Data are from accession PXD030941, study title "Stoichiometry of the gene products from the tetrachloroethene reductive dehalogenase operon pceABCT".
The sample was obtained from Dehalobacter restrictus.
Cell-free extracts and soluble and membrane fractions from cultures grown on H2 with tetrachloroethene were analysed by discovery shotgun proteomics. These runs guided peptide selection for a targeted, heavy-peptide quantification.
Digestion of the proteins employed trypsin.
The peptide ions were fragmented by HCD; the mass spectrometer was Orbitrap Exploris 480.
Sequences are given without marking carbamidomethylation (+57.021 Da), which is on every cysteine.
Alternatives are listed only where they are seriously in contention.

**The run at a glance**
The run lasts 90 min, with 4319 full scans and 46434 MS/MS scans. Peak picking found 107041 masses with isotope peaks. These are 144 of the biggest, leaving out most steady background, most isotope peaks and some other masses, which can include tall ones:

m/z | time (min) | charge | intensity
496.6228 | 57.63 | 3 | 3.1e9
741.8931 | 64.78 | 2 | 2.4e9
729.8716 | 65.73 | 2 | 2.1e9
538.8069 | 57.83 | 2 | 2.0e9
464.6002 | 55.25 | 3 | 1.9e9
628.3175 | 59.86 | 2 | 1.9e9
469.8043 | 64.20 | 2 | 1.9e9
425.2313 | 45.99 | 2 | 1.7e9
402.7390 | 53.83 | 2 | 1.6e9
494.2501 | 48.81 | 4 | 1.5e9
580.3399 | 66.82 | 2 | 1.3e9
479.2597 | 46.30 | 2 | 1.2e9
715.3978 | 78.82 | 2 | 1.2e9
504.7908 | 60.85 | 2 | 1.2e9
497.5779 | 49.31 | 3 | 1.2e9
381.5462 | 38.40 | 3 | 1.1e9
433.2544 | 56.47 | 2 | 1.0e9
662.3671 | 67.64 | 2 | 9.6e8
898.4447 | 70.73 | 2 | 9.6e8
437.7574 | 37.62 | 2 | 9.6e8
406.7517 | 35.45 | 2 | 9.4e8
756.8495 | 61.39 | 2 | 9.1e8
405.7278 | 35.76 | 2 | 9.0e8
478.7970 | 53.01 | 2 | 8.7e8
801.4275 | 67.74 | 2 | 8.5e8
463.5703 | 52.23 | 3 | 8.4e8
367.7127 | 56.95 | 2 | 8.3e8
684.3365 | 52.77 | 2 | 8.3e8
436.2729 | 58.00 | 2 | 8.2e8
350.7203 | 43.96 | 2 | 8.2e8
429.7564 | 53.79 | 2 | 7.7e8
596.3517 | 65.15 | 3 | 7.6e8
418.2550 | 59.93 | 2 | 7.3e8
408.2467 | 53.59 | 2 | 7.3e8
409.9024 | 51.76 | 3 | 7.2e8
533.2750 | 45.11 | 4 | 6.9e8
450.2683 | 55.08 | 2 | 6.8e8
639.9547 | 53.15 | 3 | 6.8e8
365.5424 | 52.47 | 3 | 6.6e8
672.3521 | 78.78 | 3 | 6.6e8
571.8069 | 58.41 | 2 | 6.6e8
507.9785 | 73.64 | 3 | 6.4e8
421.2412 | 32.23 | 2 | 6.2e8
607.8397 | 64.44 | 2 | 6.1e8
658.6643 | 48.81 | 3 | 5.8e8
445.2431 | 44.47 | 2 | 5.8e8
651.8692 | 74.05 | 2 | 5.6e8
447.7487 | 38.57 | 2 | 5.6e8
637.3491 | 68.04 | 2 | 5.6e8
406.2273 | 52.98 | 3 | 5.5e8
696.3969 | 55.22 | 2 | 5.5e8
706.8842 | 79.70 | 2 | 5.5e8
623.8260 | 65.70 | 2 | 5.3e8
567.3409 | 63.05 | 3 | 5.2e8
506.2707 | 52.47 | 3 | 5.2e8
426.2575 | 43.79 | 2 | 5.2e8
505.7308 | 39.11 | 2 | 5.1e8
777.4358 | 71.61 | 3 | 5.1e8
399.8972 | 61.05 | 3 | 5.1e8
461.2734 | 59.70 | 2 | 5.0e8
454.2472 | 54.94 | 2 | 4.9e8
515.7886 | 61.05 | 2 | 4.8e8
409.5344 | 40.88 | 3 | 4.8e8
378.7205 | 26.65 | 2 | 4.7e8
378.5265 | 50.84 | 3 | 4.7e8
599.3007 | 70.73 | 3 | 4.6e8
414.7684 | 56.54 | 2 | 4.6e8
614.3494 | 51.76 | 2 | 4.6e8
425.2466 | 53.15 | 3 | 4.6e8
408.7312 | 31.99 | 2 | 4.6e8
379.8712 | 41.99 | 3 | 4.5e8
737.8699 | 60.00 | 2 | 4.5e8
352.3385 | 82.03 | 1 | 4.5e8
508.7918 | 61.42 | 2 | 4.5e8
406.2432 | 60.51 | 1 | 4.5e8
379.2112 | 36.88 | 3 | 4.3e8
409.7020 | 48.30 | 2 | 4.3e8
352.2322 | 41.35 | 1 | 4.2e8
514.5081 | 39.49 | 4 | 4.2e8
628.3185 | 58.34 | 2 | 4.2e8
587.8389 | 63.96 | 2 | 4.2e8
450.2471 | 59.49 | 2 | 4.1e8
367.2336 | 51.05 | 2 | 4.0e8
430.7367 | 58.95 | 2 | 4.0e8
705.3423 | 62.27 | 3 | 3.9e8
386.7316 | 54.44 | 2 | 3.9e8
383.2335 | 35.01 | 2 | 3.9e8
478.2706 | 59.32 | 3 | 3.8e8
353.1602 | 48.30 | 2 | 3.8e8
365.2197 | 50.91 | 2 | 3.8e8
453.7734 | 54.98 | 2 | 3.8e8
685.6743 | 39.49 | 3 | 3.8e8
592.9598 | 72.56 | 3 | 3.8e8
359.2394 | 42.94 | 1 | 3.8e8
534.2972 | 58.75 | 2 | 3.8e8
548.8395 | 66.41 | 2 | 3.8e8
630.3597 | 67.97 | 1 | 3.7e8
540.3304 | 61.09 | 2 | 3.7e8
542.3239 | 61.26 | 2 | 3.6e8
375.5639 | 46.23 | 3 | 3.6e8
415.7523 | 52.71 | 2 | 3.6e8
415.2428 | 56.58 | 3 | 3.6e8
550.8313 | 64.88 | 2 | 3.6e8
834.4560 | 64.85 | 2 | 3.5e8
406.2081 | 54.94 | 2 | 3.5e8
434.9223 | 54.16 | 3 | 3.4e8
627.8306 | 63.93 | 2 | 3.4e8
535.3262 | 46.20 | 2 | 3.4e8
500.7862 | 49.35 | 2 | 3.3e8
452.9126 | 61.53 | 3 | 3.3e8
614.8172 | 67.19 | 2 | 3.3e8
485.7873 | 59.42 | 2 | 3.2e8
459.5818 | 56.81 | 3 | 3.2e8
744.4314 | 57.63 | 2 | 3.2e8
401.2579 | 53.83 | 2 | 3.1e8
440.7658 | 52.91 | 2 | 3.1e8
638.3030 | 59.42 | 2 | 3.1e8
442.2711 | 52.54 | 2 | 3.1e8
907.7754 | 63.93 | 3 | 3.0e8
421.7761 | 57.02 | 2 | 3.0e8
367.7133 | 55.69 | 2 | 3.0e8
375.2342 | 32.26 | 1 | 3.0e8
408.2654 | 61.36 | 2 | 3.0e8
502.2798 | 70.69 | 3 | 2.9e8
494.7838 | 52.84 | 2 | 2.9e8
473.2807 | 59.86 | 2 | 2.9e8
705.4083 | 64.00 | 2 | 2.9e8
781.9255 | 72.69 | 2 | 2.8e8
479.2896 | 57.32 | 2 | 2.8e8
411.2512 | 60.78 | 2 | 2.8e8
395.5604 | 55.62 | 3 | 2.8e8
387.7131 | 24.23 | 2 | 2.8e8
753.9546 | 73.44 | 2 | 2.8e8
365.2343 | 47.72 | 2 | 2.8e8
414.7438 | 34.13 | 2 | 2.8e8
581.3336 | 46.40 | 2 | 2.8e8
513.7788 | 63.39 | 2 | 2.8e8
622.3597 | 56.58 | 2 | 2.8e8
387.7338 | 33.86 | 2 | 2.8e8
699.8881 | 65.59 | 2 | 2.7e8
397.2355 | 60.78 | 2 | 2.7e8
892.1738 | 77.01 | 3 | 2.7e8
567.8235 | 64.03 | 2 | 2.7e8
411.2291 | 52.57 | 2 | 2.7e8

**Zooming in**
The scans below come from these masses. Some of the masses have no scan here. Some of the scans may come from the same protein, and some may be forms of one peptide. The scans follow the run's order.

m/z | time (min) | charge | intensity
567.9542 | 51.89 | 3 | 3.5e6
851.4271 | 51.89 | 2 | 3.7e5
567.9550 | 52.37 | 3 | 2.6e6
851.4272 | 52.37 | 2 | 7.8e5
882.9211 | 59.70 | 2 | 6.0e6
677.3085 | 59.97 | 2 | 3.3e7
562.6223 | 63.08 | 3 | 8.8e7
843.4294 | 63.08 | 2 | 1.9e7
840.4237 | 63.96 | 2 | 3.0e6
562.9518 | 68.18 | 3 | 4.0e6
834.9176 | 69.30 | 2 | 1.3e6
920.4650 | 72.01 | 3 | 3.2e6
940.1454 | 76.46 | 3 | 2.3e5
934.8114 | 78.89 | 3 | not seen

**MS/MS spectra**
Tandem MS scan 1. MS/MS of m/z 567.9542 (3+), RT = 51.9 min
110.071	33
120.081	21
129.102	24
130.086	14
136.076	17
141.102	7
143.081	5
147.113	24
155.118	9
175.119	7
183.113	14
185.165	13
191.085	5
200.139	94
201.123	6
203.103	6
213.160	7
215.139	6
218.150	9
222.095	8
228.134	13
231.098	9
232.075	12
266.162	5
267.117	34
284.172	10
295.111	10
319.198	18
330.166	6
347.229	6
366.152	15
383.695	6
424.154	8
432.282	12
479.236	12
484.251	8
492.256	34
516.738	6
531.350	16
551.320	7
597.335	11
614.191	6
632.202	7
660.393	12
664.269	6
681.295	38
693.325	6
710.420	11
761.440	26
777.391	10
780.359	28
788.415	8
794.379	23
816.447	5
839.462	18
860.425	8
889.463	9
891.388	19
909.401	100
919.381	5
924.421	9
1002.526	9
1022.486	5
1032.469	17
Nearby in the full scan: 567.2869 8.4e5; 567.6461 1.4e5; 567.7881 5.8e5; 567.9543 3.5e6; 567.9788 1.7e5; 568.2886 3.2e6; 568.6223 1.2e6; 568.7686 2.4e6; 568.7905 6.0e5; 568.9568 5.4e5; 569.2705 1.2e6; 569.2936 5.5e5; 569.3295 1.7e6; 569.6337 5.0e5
Peak annotations: 147.113 [y1], 218.150 [y2], 319.198 [y3], 432.282 [y4], 531.350 [y5], 660.393 [y6], 761.440 [y7], 366.152 [b3], 479.236 [b4], 681.295 [b6], 794.379 [b7], 129.102 [y1-H2O], 130.086 [y1-NH3], 200.139 [y2-H2O], 201.123 [y2-NH3], 664.269 [b6-NH3], 330.166 [int(TEV)], 110.071 [imm(H)]
Sequence: NNHISDIM(ox)TEVITAK
Chance of being right: 99%
Alternative assignments: none in contention

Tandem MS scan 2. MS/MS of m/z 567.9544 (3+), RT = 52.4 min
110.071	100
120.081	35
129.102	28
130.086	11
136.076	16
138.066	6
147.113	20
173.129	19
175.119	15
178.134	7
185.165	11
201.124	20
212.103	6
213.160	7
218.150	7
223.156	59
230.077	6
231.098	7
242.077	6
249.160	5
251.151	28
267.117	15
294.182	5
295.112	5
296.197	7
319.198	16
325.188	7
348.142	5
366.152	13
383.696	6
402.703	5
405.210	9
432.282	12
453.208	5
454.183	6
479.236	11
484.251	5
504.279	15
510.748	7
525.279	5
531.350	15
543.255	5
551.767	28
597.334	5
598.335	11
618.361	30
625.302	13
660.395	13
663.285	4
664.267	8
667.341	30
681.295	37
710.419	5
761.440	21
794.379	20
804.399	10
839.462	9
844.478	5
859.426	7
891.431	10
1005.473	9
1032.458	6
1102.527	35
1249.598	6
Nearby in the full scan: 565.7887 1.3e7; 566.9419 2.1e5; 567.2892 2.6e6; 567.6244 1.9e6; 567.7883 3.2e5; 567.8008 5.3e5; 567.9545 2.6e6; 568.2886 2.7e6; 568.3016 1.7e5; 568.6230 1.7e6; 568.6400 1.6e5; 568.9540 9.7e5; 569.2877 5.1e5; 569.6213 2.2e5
Same precursor as scan 1 and at about the same time. The peaks in common include that scan's b7, y1, y2, y3, y4, y5, y6 and y7.
Peak annotations: 147.113 [y1], 218.150 [y2], 319.198 [y3], 432.282 [y4], 531.350 [y5], 660.395 [y6], 761.440 [y7], 366.152 [b3], 479.236 [b4], 681.295 [b6], 794.379 [b7], 129.102 [y1-H2O], 130.086 [y1-NH3], 201.124 [y2-NH3], 844.478 [y8-CH4SO], 348.142 [b3-H2O], 663.285 [b6-H2O], 664.267 [b6-NH3], 453.208 [int(HISD)], 110.071 [imm(H)]
Sequence: NNHISDIM(ox)TEVITAK
Chance of being right: 99%
Alternative assignments: none in contention
Probably mixed in: HISIFPNSHYVTER (3+, m/z 567.29): 175.119 [y1], 251.151 [b2], 405.210 [y3], 504.279 [y4], 598.335 [b5], 667.341 [y5], 804.399 [y6], 891.431 [y7], 1005.473 [y8], 1102.527 [y9], 1249.598 [y10]

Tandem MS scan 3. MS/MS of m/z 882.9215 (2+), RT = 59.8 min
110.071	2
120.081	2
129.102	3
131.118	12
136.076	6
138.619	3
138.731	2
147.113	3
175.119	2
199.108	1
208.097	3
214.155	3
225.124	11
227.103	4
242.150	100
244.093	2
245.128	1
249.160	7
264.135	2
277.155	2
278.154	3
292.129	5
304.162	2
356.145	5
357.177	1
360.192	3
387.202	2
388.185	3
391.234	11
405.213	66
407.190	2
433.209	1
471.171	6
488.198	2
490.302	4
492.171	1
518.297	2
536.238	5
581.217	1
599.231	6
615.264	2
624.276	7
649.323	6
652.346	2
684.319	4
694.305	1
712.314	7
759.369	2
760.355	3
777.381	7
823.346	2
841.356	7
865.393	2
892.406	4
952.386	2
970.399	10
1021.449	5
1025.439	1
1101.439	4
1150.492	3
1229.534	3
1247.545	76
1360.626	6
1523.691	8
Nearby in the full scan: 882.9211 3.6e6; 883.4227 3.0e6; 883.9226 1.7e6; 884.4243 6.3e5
Peak annotations: 147.113 [y1], 278.154 [y2], 536.238 [y4], 649.323 [y5], 777.381 [y6], 892.406 [y7], 1021.449 [y8], 1150.492 [y9], 1247.545 [y10], 624.276 [y10^2+], 1360.626 [y11], 1523.691 [y12], 242.150 [b2], 405.213 [b3], 518.297 [b4], 129.102 [y1-H2O], 759.369 [y6-H2O], 760.355 [y6-NH3], 1229.534 [y10-H2O], 225.124 [b2-NH3], 387.202 [b3-H2O], 388.185 [b3-NH3], 214.155 [a2], 490.302 [a4], 199.108 [int(PE-CO)], 227.103 [int(PE)], 244.093 [int(DQ)], 249.160 [int(YI-CO)], 264.135 [int(QY-CO)], 277.155 [int(YI)], 292.129 [int(QY)], 356.145 [int(PEE)], 357.177 [int(DQL)], 471.171 [int(PEED)], 599.231 [int(PEEDQ)], 712.314 [int(PEEDQL)], 136.076 [imm(Y)]
Sequence: IQYIPEEDQLEEMK
Chance of being right: 99%
Alternative assignments: none in contention

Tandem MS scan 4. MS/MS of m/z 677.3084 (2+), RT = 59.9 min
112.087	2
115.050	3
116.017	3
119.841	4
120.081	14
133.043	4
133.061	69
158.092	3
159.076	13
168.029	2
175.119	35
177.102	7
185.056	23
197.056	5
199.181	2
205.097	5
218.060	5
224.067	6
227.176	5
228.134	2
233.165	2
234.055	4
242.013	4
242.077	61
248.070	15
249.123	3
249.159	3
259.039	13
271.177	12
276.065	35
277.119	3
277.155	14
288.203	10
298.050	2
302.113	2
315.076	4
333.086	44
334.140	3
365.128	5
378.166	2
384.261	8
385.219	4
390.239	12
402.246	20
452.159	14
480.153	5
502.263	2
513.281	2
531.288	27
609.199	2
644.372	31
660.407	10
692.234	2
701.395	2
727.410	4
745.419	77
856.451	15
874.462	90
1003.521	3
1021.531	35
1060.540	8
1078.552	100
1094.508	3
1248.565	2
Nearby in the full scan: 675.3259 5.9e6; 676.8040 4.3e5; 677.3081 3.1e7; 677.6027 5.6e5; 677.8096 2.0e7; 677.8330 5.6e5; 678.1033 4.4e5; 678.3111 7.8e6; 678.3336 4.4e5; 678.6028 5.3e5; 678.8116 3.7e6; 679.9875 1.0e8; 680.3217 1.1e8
Peak annotations: 175.119 [y1], 288.203 [y2], 402.246 [y3], 531.288 [y4], 644.372 [y5], 745.419 [y6], 874.462 [y7], 1021.531 [y8], 1078.552 [y9], 276.065 [b2], 333.086 [b3], 480.153 [b4], 609.199 [b5], 158.092 [y1-NH3], 271.177 [y2-NH3], 385.219 [y3-NH3], 513.281 [y4-H2O], 727.410 [y6-H2O], 856.451 [y7-H2O], 1003.521 [y8-H2O], 502.263 [y8-H2O^2+], 1060.540 [y9-H2O], 315.076 [b3-H2O], 692.234 [b6-H2O], 248.070 [a2], 452.159 [a4], 177.102 [int(GF-CO)], 205.097 [int(GF)], 218.060 [int(CG)], 228.134 [int(NI)], 249.123 [int(FE-CO)], 277.119 [int(FE)], 334.140 [int(GFE)], 365.128 [int(CGF)], 378.166 [int(FET)], 112.087 [imm(R-NH3)], 120.081 [imm(F)], 133.043 [imm(C(cam))]
Sequence: DCGFETLENIR
Chance of being right: 99%
Alternative assignments: none in contention

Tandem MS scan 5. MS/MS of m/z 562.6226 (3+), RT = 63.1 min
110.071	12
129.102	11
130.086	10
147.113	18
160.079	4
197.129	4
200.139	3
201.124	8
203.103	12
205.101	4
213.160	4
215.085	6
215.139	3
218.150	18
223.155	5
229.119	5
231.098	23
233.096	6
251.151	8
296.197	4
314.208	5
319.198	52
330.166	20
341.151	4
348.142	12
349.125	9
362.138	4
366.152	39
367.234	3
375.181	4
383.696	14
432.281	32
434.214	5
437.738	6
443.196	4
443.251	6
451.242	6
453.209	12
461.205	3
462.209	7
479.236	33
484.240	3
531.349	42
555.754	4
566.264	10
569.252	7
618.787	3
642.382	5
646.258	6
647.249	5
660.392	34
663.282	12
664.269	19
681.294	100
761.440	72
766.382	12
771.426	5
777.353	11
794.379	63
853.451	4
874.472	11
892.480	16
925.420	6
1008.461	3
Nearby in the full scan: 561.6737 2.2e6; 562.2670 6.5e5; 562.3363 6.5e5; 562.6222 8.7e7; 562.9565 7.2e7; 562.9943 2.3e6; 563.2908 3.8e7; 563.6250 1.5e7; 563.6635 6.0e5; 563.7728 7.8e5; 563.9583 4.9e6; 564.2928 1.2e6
Against scan 1, the neutral mass is about 15.99 Da lighter. The peaks in common include that scan's b7, y1, y2, y3, y4, y5, y6 and y7.
Peak annotations: 147.113 [y1], 218.150 [y2], 319.198 [y3], 432.281 [y4], 531.349 [y5], 660.392 [y6], 761.440 [y7], 892.480 [y8], 366.152 [b3], 479.236 [b4], 566.264 [b5], 681.294 [b6], 341.151 [b6^2+], 794.379 [b7], 925.420 [b8], 129.102 [y1-H2O], 130.086 [y1-NH3], 200.139 [y2-H2O], 201.124 [y2-NH3], 642.382 [y6-H2O], 874.472 [y8-H2O], 437.738 [y8-H2O^2+], 348.142 [b3-H2O], 349.125 [b3-NH3], 462.209 [b4-NH3], 663.282 [b6-H2O], 664.269 [b6-NH3], 777.353 [b7-NH3], 1008.461 [b9-H2O], 569.252 [b10-H2O^2+], 618.787 [b11-H2O^2+], 451.242 [a4], 766.382 [a7], 197.129 [int(IT-H2O)], 203.103 [int(TE-CO)], 205.101 [int(MT-CO)], 213.160 [int(VI)], 215.085 [int(MT-H2O)], 215.139 [int(IT)], 223.155 [int(HI-CO)], 229.119 [int(DI)], 231.098 [int(TE)], 233.096 [int(MT)], 251.151 [int(HI)], 296.197 [int(VIT-H2O)], 314.208 [int(VIT)], 330.166 [int(TEV)], 362.138 [int(MTE)], 443.251 [int(TEVI)], 453.209 [int(HISD)], 461.205 [int(DIMT)], 110.071 [imm(H)]
Sequence: NNHISDIMTEVITAK
Chance of being right: 99%
Alternative assignments: none in contention

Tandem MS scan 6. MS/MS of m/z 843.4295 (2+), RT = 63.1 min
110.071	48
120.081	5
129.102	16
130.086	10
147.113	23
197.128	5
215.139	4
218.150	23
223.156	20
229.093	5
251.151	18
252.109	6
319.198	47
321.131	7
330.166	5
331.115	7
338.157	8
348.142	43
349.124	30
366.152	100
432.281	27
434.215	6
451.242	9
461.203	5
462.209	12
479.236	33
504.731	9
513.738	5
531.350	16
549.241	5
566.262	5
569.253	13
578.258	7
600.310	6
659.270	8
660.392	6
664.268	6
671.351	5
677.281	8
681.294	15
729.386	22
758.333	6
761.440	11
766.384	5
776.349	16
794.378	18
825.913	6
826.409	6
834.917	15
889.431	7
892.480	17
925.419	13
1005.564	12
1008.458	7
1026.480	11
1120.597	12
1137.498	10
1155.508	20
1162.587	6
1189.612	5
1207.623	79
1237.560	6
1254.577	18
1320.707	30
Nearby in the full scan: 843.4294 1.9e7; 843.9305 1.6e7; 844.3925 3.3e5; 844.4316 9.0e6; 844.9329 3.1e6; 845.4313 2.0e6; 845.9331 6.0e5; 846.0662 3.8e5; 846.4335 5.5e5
The same neutral mass as scan 5, in a different charge state and at about the same time. Shared peaks include that scan's y1, y2, y3, y4, y5, y6, y7 and y8.
Peak annotations: 147.113 [y1], 218.150 [y2], 319.198 [y3], 432.281 [y4], 531.350 [y5], 660.392 [y6], 761.440 [y7], 892.480 [y8], 1005.564 [y9], 1120.597 [y10], 1207.623 [y11], 1320.707 [y12], 729.386 [y13^2+], 229.093 [b2], 366.152 [b3], 479.236 [b4], 566.262 [b5], 681.294 [b6], 794.378 [b7], 925.419 [b8], 513.738 [b9^2+], 1155.508 [b10], 578.258 [b10^2+], 1254.577 [b11], 129.102 [y1-H2O], 130.086 [y1-NH3], 1189.612 [y11-H2O], 348.142 [b3-H2O], 349.124 [b3-NH3], 462.209 [b4-NH3], 549.241 [b5-NH3], 664.268 [b6-NH3], 1008.458 [b9-H2O], 504.731 [b9-H2O^2+], 1137.498 [b10-H2O], 569.253 [b10-H2O^2+], 1237.560 [b11-NH3], 338.157 [a3], 451.242 [a4], 766.384 [a7], 834.917 [p-NH3^2+], 197.128 [int(IT-H2O)], 215.139 [int(IT)], 223.156 [int(HI-CO)], 251.151 [int(HI)], 252.109 [int(NH)], 330.166 [int(TEV)], 461.203 [int(DIMT)], 110.071 [imm(H)]
Sequence: NNHISDIMTEVITAK
Chance of being right: 99%
Alternative assignments: none in contention

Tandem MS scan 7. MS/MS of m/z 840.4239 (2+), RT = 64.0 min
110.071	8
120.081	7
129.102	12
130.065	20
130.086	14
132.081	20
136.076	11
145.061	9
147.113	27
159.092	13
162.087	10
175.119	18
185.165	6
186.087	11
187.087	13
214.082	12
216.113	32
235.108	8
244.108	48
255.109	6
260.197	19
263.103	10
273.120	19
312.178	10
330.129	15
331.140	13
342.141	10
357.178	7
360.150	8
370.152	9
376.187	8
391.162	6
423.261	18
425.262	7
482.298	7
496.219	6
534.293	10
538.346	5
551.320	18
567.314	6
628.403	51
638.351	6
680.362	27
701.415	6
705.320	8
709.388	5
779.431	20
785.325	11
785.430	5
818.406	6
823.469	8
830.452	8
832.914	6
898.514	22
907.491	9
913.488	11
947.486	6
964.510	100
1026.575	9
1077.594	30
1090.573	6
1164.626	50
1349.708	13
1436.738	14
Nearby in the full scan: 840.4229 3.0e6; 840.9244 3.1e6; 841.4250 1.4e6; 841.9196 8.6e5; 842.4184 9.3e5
Peak annotations: 147.113 [y1], 260.197 [y2], 423.261 [y3], 551.320 [y4], 680.362 [y5], 779.431 [y6], 907.491 [y7], 964.510 [y8], 1077.594 [y9], 1164.626 [y10], 1349.708 [y12], 1436.738 [y13], 244.108 [b2], 331.140 [b3], 129.102 [y1-H2O], 130.086 [y1-NH3], 534.293 [y4-NH3], 947.486 [y8-NH3], 370.152 [b4-H2O], 216.113 [a2], 145.061 [int(SG)], 186.087 [int(GQ)], 255.109 [int(SGQ-H2O)], 273.120 [int(SGQ)], 357.178 [int(QVE)], 360.150 [int(SGQS)], 136.076 [imm(Y)], 159.092 [imm(W)]
Sequence: GWSGQSIGQVEQYLK
Chance of being right: 99%
Alternative assignments: none in contention

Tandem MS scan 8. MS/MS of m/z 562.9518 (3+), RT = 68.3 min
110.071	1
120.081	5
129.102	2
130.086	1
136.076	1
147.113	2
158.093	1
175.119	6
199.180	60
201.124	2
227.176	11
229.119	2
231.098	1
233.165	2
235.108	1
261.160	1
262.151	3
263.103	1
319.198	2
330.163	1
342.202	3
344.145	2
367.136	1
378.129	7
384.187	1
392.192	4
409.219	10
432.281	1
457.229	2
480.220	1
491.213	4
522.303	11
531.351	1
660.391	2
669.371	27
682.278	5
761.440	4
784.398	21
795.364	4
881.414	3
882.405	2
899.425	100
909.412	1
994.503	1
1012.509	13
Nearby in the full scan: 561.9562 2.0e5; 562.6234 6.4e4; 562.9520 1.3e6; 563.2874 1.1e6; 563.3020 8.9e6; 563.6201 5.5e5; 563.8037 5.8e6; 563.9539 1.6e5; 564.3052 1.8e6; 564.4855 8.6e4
Peak annotations: 147.113 [y1], 319.198 [y3], 432.281 [y4], 531.351 [y5], 660.391 [y6], 761.440 [y7], 367.136 [b3], 480.220 [b4], 682.278 [b6], 795.364 [b7], 129.102 [y1-H2O], 130.086 [y1-NH3], 201.124 [y2-NH3], 110.071 [imm(H)]
Sequence: N(deam)NHISDIMTEVITAK
Chance of being right: 45%
Alternative assignments: NN(deam)HISDIMTEVITAK 40%

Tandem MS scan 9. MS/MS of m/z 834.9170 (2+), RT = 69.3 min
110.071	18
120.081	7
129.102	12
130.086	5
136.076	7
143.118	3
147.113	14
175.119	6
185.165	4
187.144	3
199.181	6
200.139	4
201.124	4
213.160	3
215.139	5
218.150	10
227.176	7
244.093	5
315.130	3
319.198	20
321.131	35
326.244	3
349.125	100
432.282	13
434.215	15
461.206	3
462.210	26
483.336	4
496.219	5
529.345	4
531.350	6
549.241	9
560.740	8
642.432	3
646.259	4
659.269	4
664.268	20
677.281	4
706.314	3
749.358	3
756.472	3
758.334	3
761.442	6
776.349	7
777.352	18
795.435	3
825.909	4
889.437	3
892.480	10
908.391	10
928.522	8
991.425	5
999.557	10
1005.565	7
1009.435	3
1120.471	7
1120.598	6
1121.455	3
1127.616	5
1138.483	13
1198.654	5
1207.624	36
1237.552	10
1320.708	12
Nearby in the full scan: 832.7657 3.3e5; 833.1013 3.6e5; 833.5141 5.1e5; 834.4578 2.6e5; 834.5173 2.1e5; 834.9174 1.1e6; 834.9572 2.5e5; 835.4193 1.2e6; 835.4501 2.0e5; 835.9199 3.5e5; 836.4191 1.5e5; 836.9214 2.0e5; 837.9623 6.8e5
Peak annotations: 147.113 [y1], 218.150 [y2], 319.198 [y3], 432.282 [y4], 531.350 [y5], 761.442 [y7], 892.480 [y8], 1005.565 [y9], 1120.598 [y10], 1207.624 [y11], 1320.708 [y12], 349.125 [b3], 462.210 [b4], 549.241 [b5], 664.268 [b6], 777.352 [b7], 908.391 [b8], 1009.435 [b9], 1138.483 [b10], 1237.552 [b11], 129.102 [y1-H2O], 130.086 [y1-NH3], 200.139 [y2-H2O], 201.124 [y2-NH3], 646.259 [b6-H2O], 991.425 [b9-H2O], 496.219 [b9-H2O^2+], 1120.471 [b10-H2O], 1121.455 [b10-NH3], 560.740 [b10-H2O^2+], 321.131 [a3], 434.215 [a4], 749.358 [a7], 825.909 [p-H2O^2+], 185.165 [int(VI-CO)], 187.144 [int(IT-CO)], 213.160 [int(VI)], 215.139 [int(IT)], 461.206 [int(DIMT)], 110.071 [imm(H)]
Sequence: N(-nh3)NHISDIMTEVITAK
Chance of being right: 35%
Alternative assignments: NN(-nh3)HISDIMTEVITAK 35%; something else 30%

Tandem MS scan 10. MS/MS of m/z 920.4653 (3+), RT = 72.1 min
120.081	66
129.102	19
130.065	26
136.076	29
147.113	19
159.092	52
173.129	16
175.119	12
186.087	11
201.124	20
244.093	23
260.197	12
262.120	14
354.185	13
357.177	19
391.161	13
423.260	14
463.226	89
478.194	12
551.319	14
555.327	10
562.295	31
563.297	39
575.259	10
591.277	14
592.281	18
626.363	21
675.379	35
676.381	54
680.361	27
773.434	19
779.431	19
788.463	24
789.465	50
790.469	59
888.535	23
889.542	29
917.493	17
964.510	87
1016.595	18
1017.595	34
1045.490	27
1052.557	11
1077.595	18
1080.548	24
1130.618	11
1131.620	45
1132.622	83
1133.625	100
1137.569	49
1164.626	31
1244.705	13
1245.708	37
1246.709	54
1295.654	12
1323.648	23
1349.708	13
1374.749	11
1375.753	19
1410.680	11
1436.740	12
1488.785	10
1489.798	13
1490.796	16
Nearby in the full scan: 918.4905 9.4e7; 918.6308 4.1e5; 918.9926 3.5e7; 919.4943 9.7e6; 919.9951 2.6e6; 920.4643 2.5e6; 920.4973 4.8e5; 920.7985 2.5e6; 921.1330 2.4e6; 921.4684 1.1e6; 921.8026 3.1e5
Compared with scan 7, this peptide measures about 1079.54 Da heavier. The peaks in common include that scan's y4, y5, y6, y8, y9, y10, y12 and y13. Shifted by that mass: scan 7's b2 to 1323.648 (b12 here), b3 to 1410.680 (b13 here).
Peak annotations: 147.113 [y1], 260.197 [y2], 423.260 [y3], 551.319 [y4], 680.361 [y5], 779.431 [y6], 964.510 [y8], 1077.595 [y9], 1164.626 [y10], 1349.708 [y12], 1436.740 [y13], 555.327 [b5], 626.363 [b6], 773.434 [b7], 917.493 [b9], 1080.548 [b10], 1137.569 [b11], 1323.648 [b12], 1410.680 [b13], 129.102 [y1-H2O], 1052.557 [a10], 1295.654 [a12], 357.177 [int(QVE)], 120.081 [imm(F)], 136.076 [imm(Y)], 159.092 [imm(W)]
Sequence: DRIGLAFGSYGWSGQSIGQVEQYLK
Chance of being right: 99%
Alternative assignments: none in contention

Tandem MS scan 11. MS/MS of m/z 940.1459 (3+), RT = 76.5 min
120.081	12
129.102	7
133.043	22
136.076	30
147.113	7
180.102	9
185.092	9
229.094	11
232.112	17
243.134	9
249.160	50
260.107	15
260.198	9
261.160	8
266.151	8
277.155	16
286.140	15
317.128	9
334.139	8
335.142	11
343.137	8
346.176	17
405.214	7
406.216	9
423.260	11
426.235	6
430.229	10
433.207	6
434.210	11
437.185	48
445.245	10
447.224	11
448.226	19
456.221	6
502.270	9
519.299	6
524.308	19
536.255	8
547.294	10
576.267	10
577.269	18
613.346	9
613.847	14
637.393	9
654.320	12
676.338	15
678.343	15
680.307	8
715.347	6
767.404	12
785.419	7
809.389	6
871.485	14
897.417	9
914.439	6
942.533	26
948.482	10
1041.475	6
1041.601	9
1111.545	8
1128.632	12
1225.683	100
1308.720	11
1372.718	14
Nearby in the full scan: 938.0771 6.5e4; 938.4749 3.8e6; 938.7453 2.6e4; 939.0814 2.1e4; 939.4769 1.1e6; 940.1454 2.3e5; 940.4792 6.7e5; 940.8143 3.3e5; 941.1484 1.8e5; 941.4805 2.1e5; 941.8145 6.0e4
Peak annotations: 147.113 [y1], 260.198 [y2], 423.260 [y3], 524.308 [y4], 637.393 [y5], 871.485 [y7], 942.533 [y8], 1041.601 [y9], 1128.632 [y10], 1225.683 [y11], 613.346 [y11^2+], 1372.718 [y12], 277.155 [b2], 437.185 [b3], 536.255 [b4], 680.307 [b6], 129.102 [y1-H2O], 1308.720 [y12-CH4SO], 678.343 [y12-NH3^2+], 249.160 [a2], 185.092 [int(SP)], 229.094 [int(NN)], 232.112 [int(CV-CO)], 260.107 [int(CV)], 261.160 [int(FL)], 286.140 [int(SPT)], 317.128 [int(CVG)], 343.137 [int(NNN)], 405.214 [int(VASF)], 426.235 [int(PTLN)], 456.221 [int(LNNN)], 654.320 [int(PTLNNN)], 120.081 [imm(F)], 133.043 [imm(C(cam))], 136.076 [imm(Y)]
Sequence: YICVGSPTLNNNLM(ox)PSVASFLTYLK
Chance of being right: 99%
Alternative assignments: none in contention

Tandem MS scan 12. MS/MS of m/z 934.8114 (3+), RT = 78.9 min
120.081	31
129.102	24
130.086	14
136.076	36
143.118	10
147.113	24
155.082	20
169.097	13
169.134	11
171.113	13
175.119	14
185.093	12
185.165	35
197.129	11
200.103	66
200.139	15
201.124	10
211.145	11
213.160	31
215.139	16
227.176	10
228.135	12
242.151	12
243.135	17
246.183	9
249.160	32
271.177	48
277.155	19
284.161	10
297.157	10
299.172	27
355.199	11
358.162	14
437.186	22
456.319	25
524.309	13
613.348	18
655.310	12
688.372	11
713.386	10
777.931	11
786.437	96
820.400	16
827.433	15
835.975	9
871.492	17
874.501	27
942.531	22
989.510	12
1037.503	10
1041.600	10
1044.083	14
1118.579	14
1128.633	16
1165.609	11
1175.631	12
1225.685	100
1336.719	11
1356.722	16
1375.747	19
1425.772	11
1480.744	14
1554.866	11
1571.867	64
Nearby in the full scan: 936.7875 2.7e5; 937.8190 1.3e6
Relative to scan 11, this peptide measures about 16.00 Da lighter. The peaks in common include scan 11's y1, y4, y7, y8, y9, y10, y11 and y11^2+. Shifted by that mass: that scan's y12 to 1356.722.
Peak annotations: 147.113 [y1], 524.309 [y4], 871.492 [y7], 942.531 [y8], 1041.600 [y9], 1128.633 [y10], 1225.685 [y11], 613.348 [y11^2+], 1356.722 [y12], 277.155 [b2], 437.186 [b3], 129.102 [y1-H2O], 130.086 [y1-NH3], 249.160 [a2], 284.161 [int(PSV)], 355.199 [int(PSVA)], 120.081 [imm(F)], 136.076 [imm(Y)]
Sequence: YICVGSPTLNNNLMPSVASFLTYLK
Chance of being right: 90%
Alternative assignments: none in contention

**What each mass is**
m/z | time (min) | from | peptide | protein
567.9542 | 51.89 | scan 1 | NNHISDIM(ox)TEVITAK | MBL fold metallo-hydrolase (A0A857DI53)
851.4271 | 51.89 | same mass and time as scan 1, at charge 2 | NNHISDIM(ox)TEVITAK | MBL fold metallo-hydrolase (A0A857DI53)
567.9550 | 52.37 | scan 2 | NNHISDIM(ox)TEVITAK | MBL fold metallo-hydrolase (A0A857DI53)
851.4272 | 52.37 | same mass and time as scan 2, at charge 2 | NNHISDIM(ox)TEVITAK | MBL fold metallo-hydrolase (A0A857DI53)
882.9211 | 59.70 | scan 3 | IQYIPEEDQLEEMK | MBL fold metallo-hydrolase (A0A857DI53)
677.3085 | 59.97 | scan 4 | DCGFETLENIR | MBL fold metallo-hydrolase (A0A857DI53)
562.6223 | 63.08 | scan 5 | NNHISDIMTEVITAK | MBL fold metallo-hydrolase (A0A857DI53)
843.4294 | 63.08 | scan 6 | NNHISDIMTEVITAK | MBL fold metallo-hydrolase (A0A857DI53)
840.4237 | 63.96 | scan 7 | GWSGQSIGQVEQYLK | MBL fold metallo-hydrolase (A0A857DI53)
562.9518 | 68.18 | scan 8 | N(deam)NHISDIMTEVITAK (site uncertain) | MBL fold metallo-hydrolase (A0A857DI53)
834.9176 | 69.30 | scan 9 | N(-nh3)NHISDIMTEVITAK (only a guess) | MBL fold metallo-hydrolase (A0A857DI53), if the peptide is right
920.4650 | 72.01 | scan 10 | DRIGLAFGSYGWSGQSIGQVEQYLK | MBL fold metallo-hydrolase (A0A857DI53)
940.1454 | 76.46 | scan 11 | YICVGSPTLNNNLM(ox)PSVASFLTYLK | MBL fold metallo-hydrolase (A0A857DI53)
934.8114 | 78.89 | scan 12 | YICVGSPTLNNNLMPSVASFLTYLK | MBL fold metallo-hydrolase (A0A857DI53)

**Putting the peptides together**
- Scans 1, 2, 3, 4, 5, 6, 7, 8, 10, 11 and 12: 6 peptides of MBL fold metallo-hydrolase (GQ588_04805, A0A857DI53). These scans cover residues 288-327 and 333-382 of its 390 residues. Scan 9 may belong here too.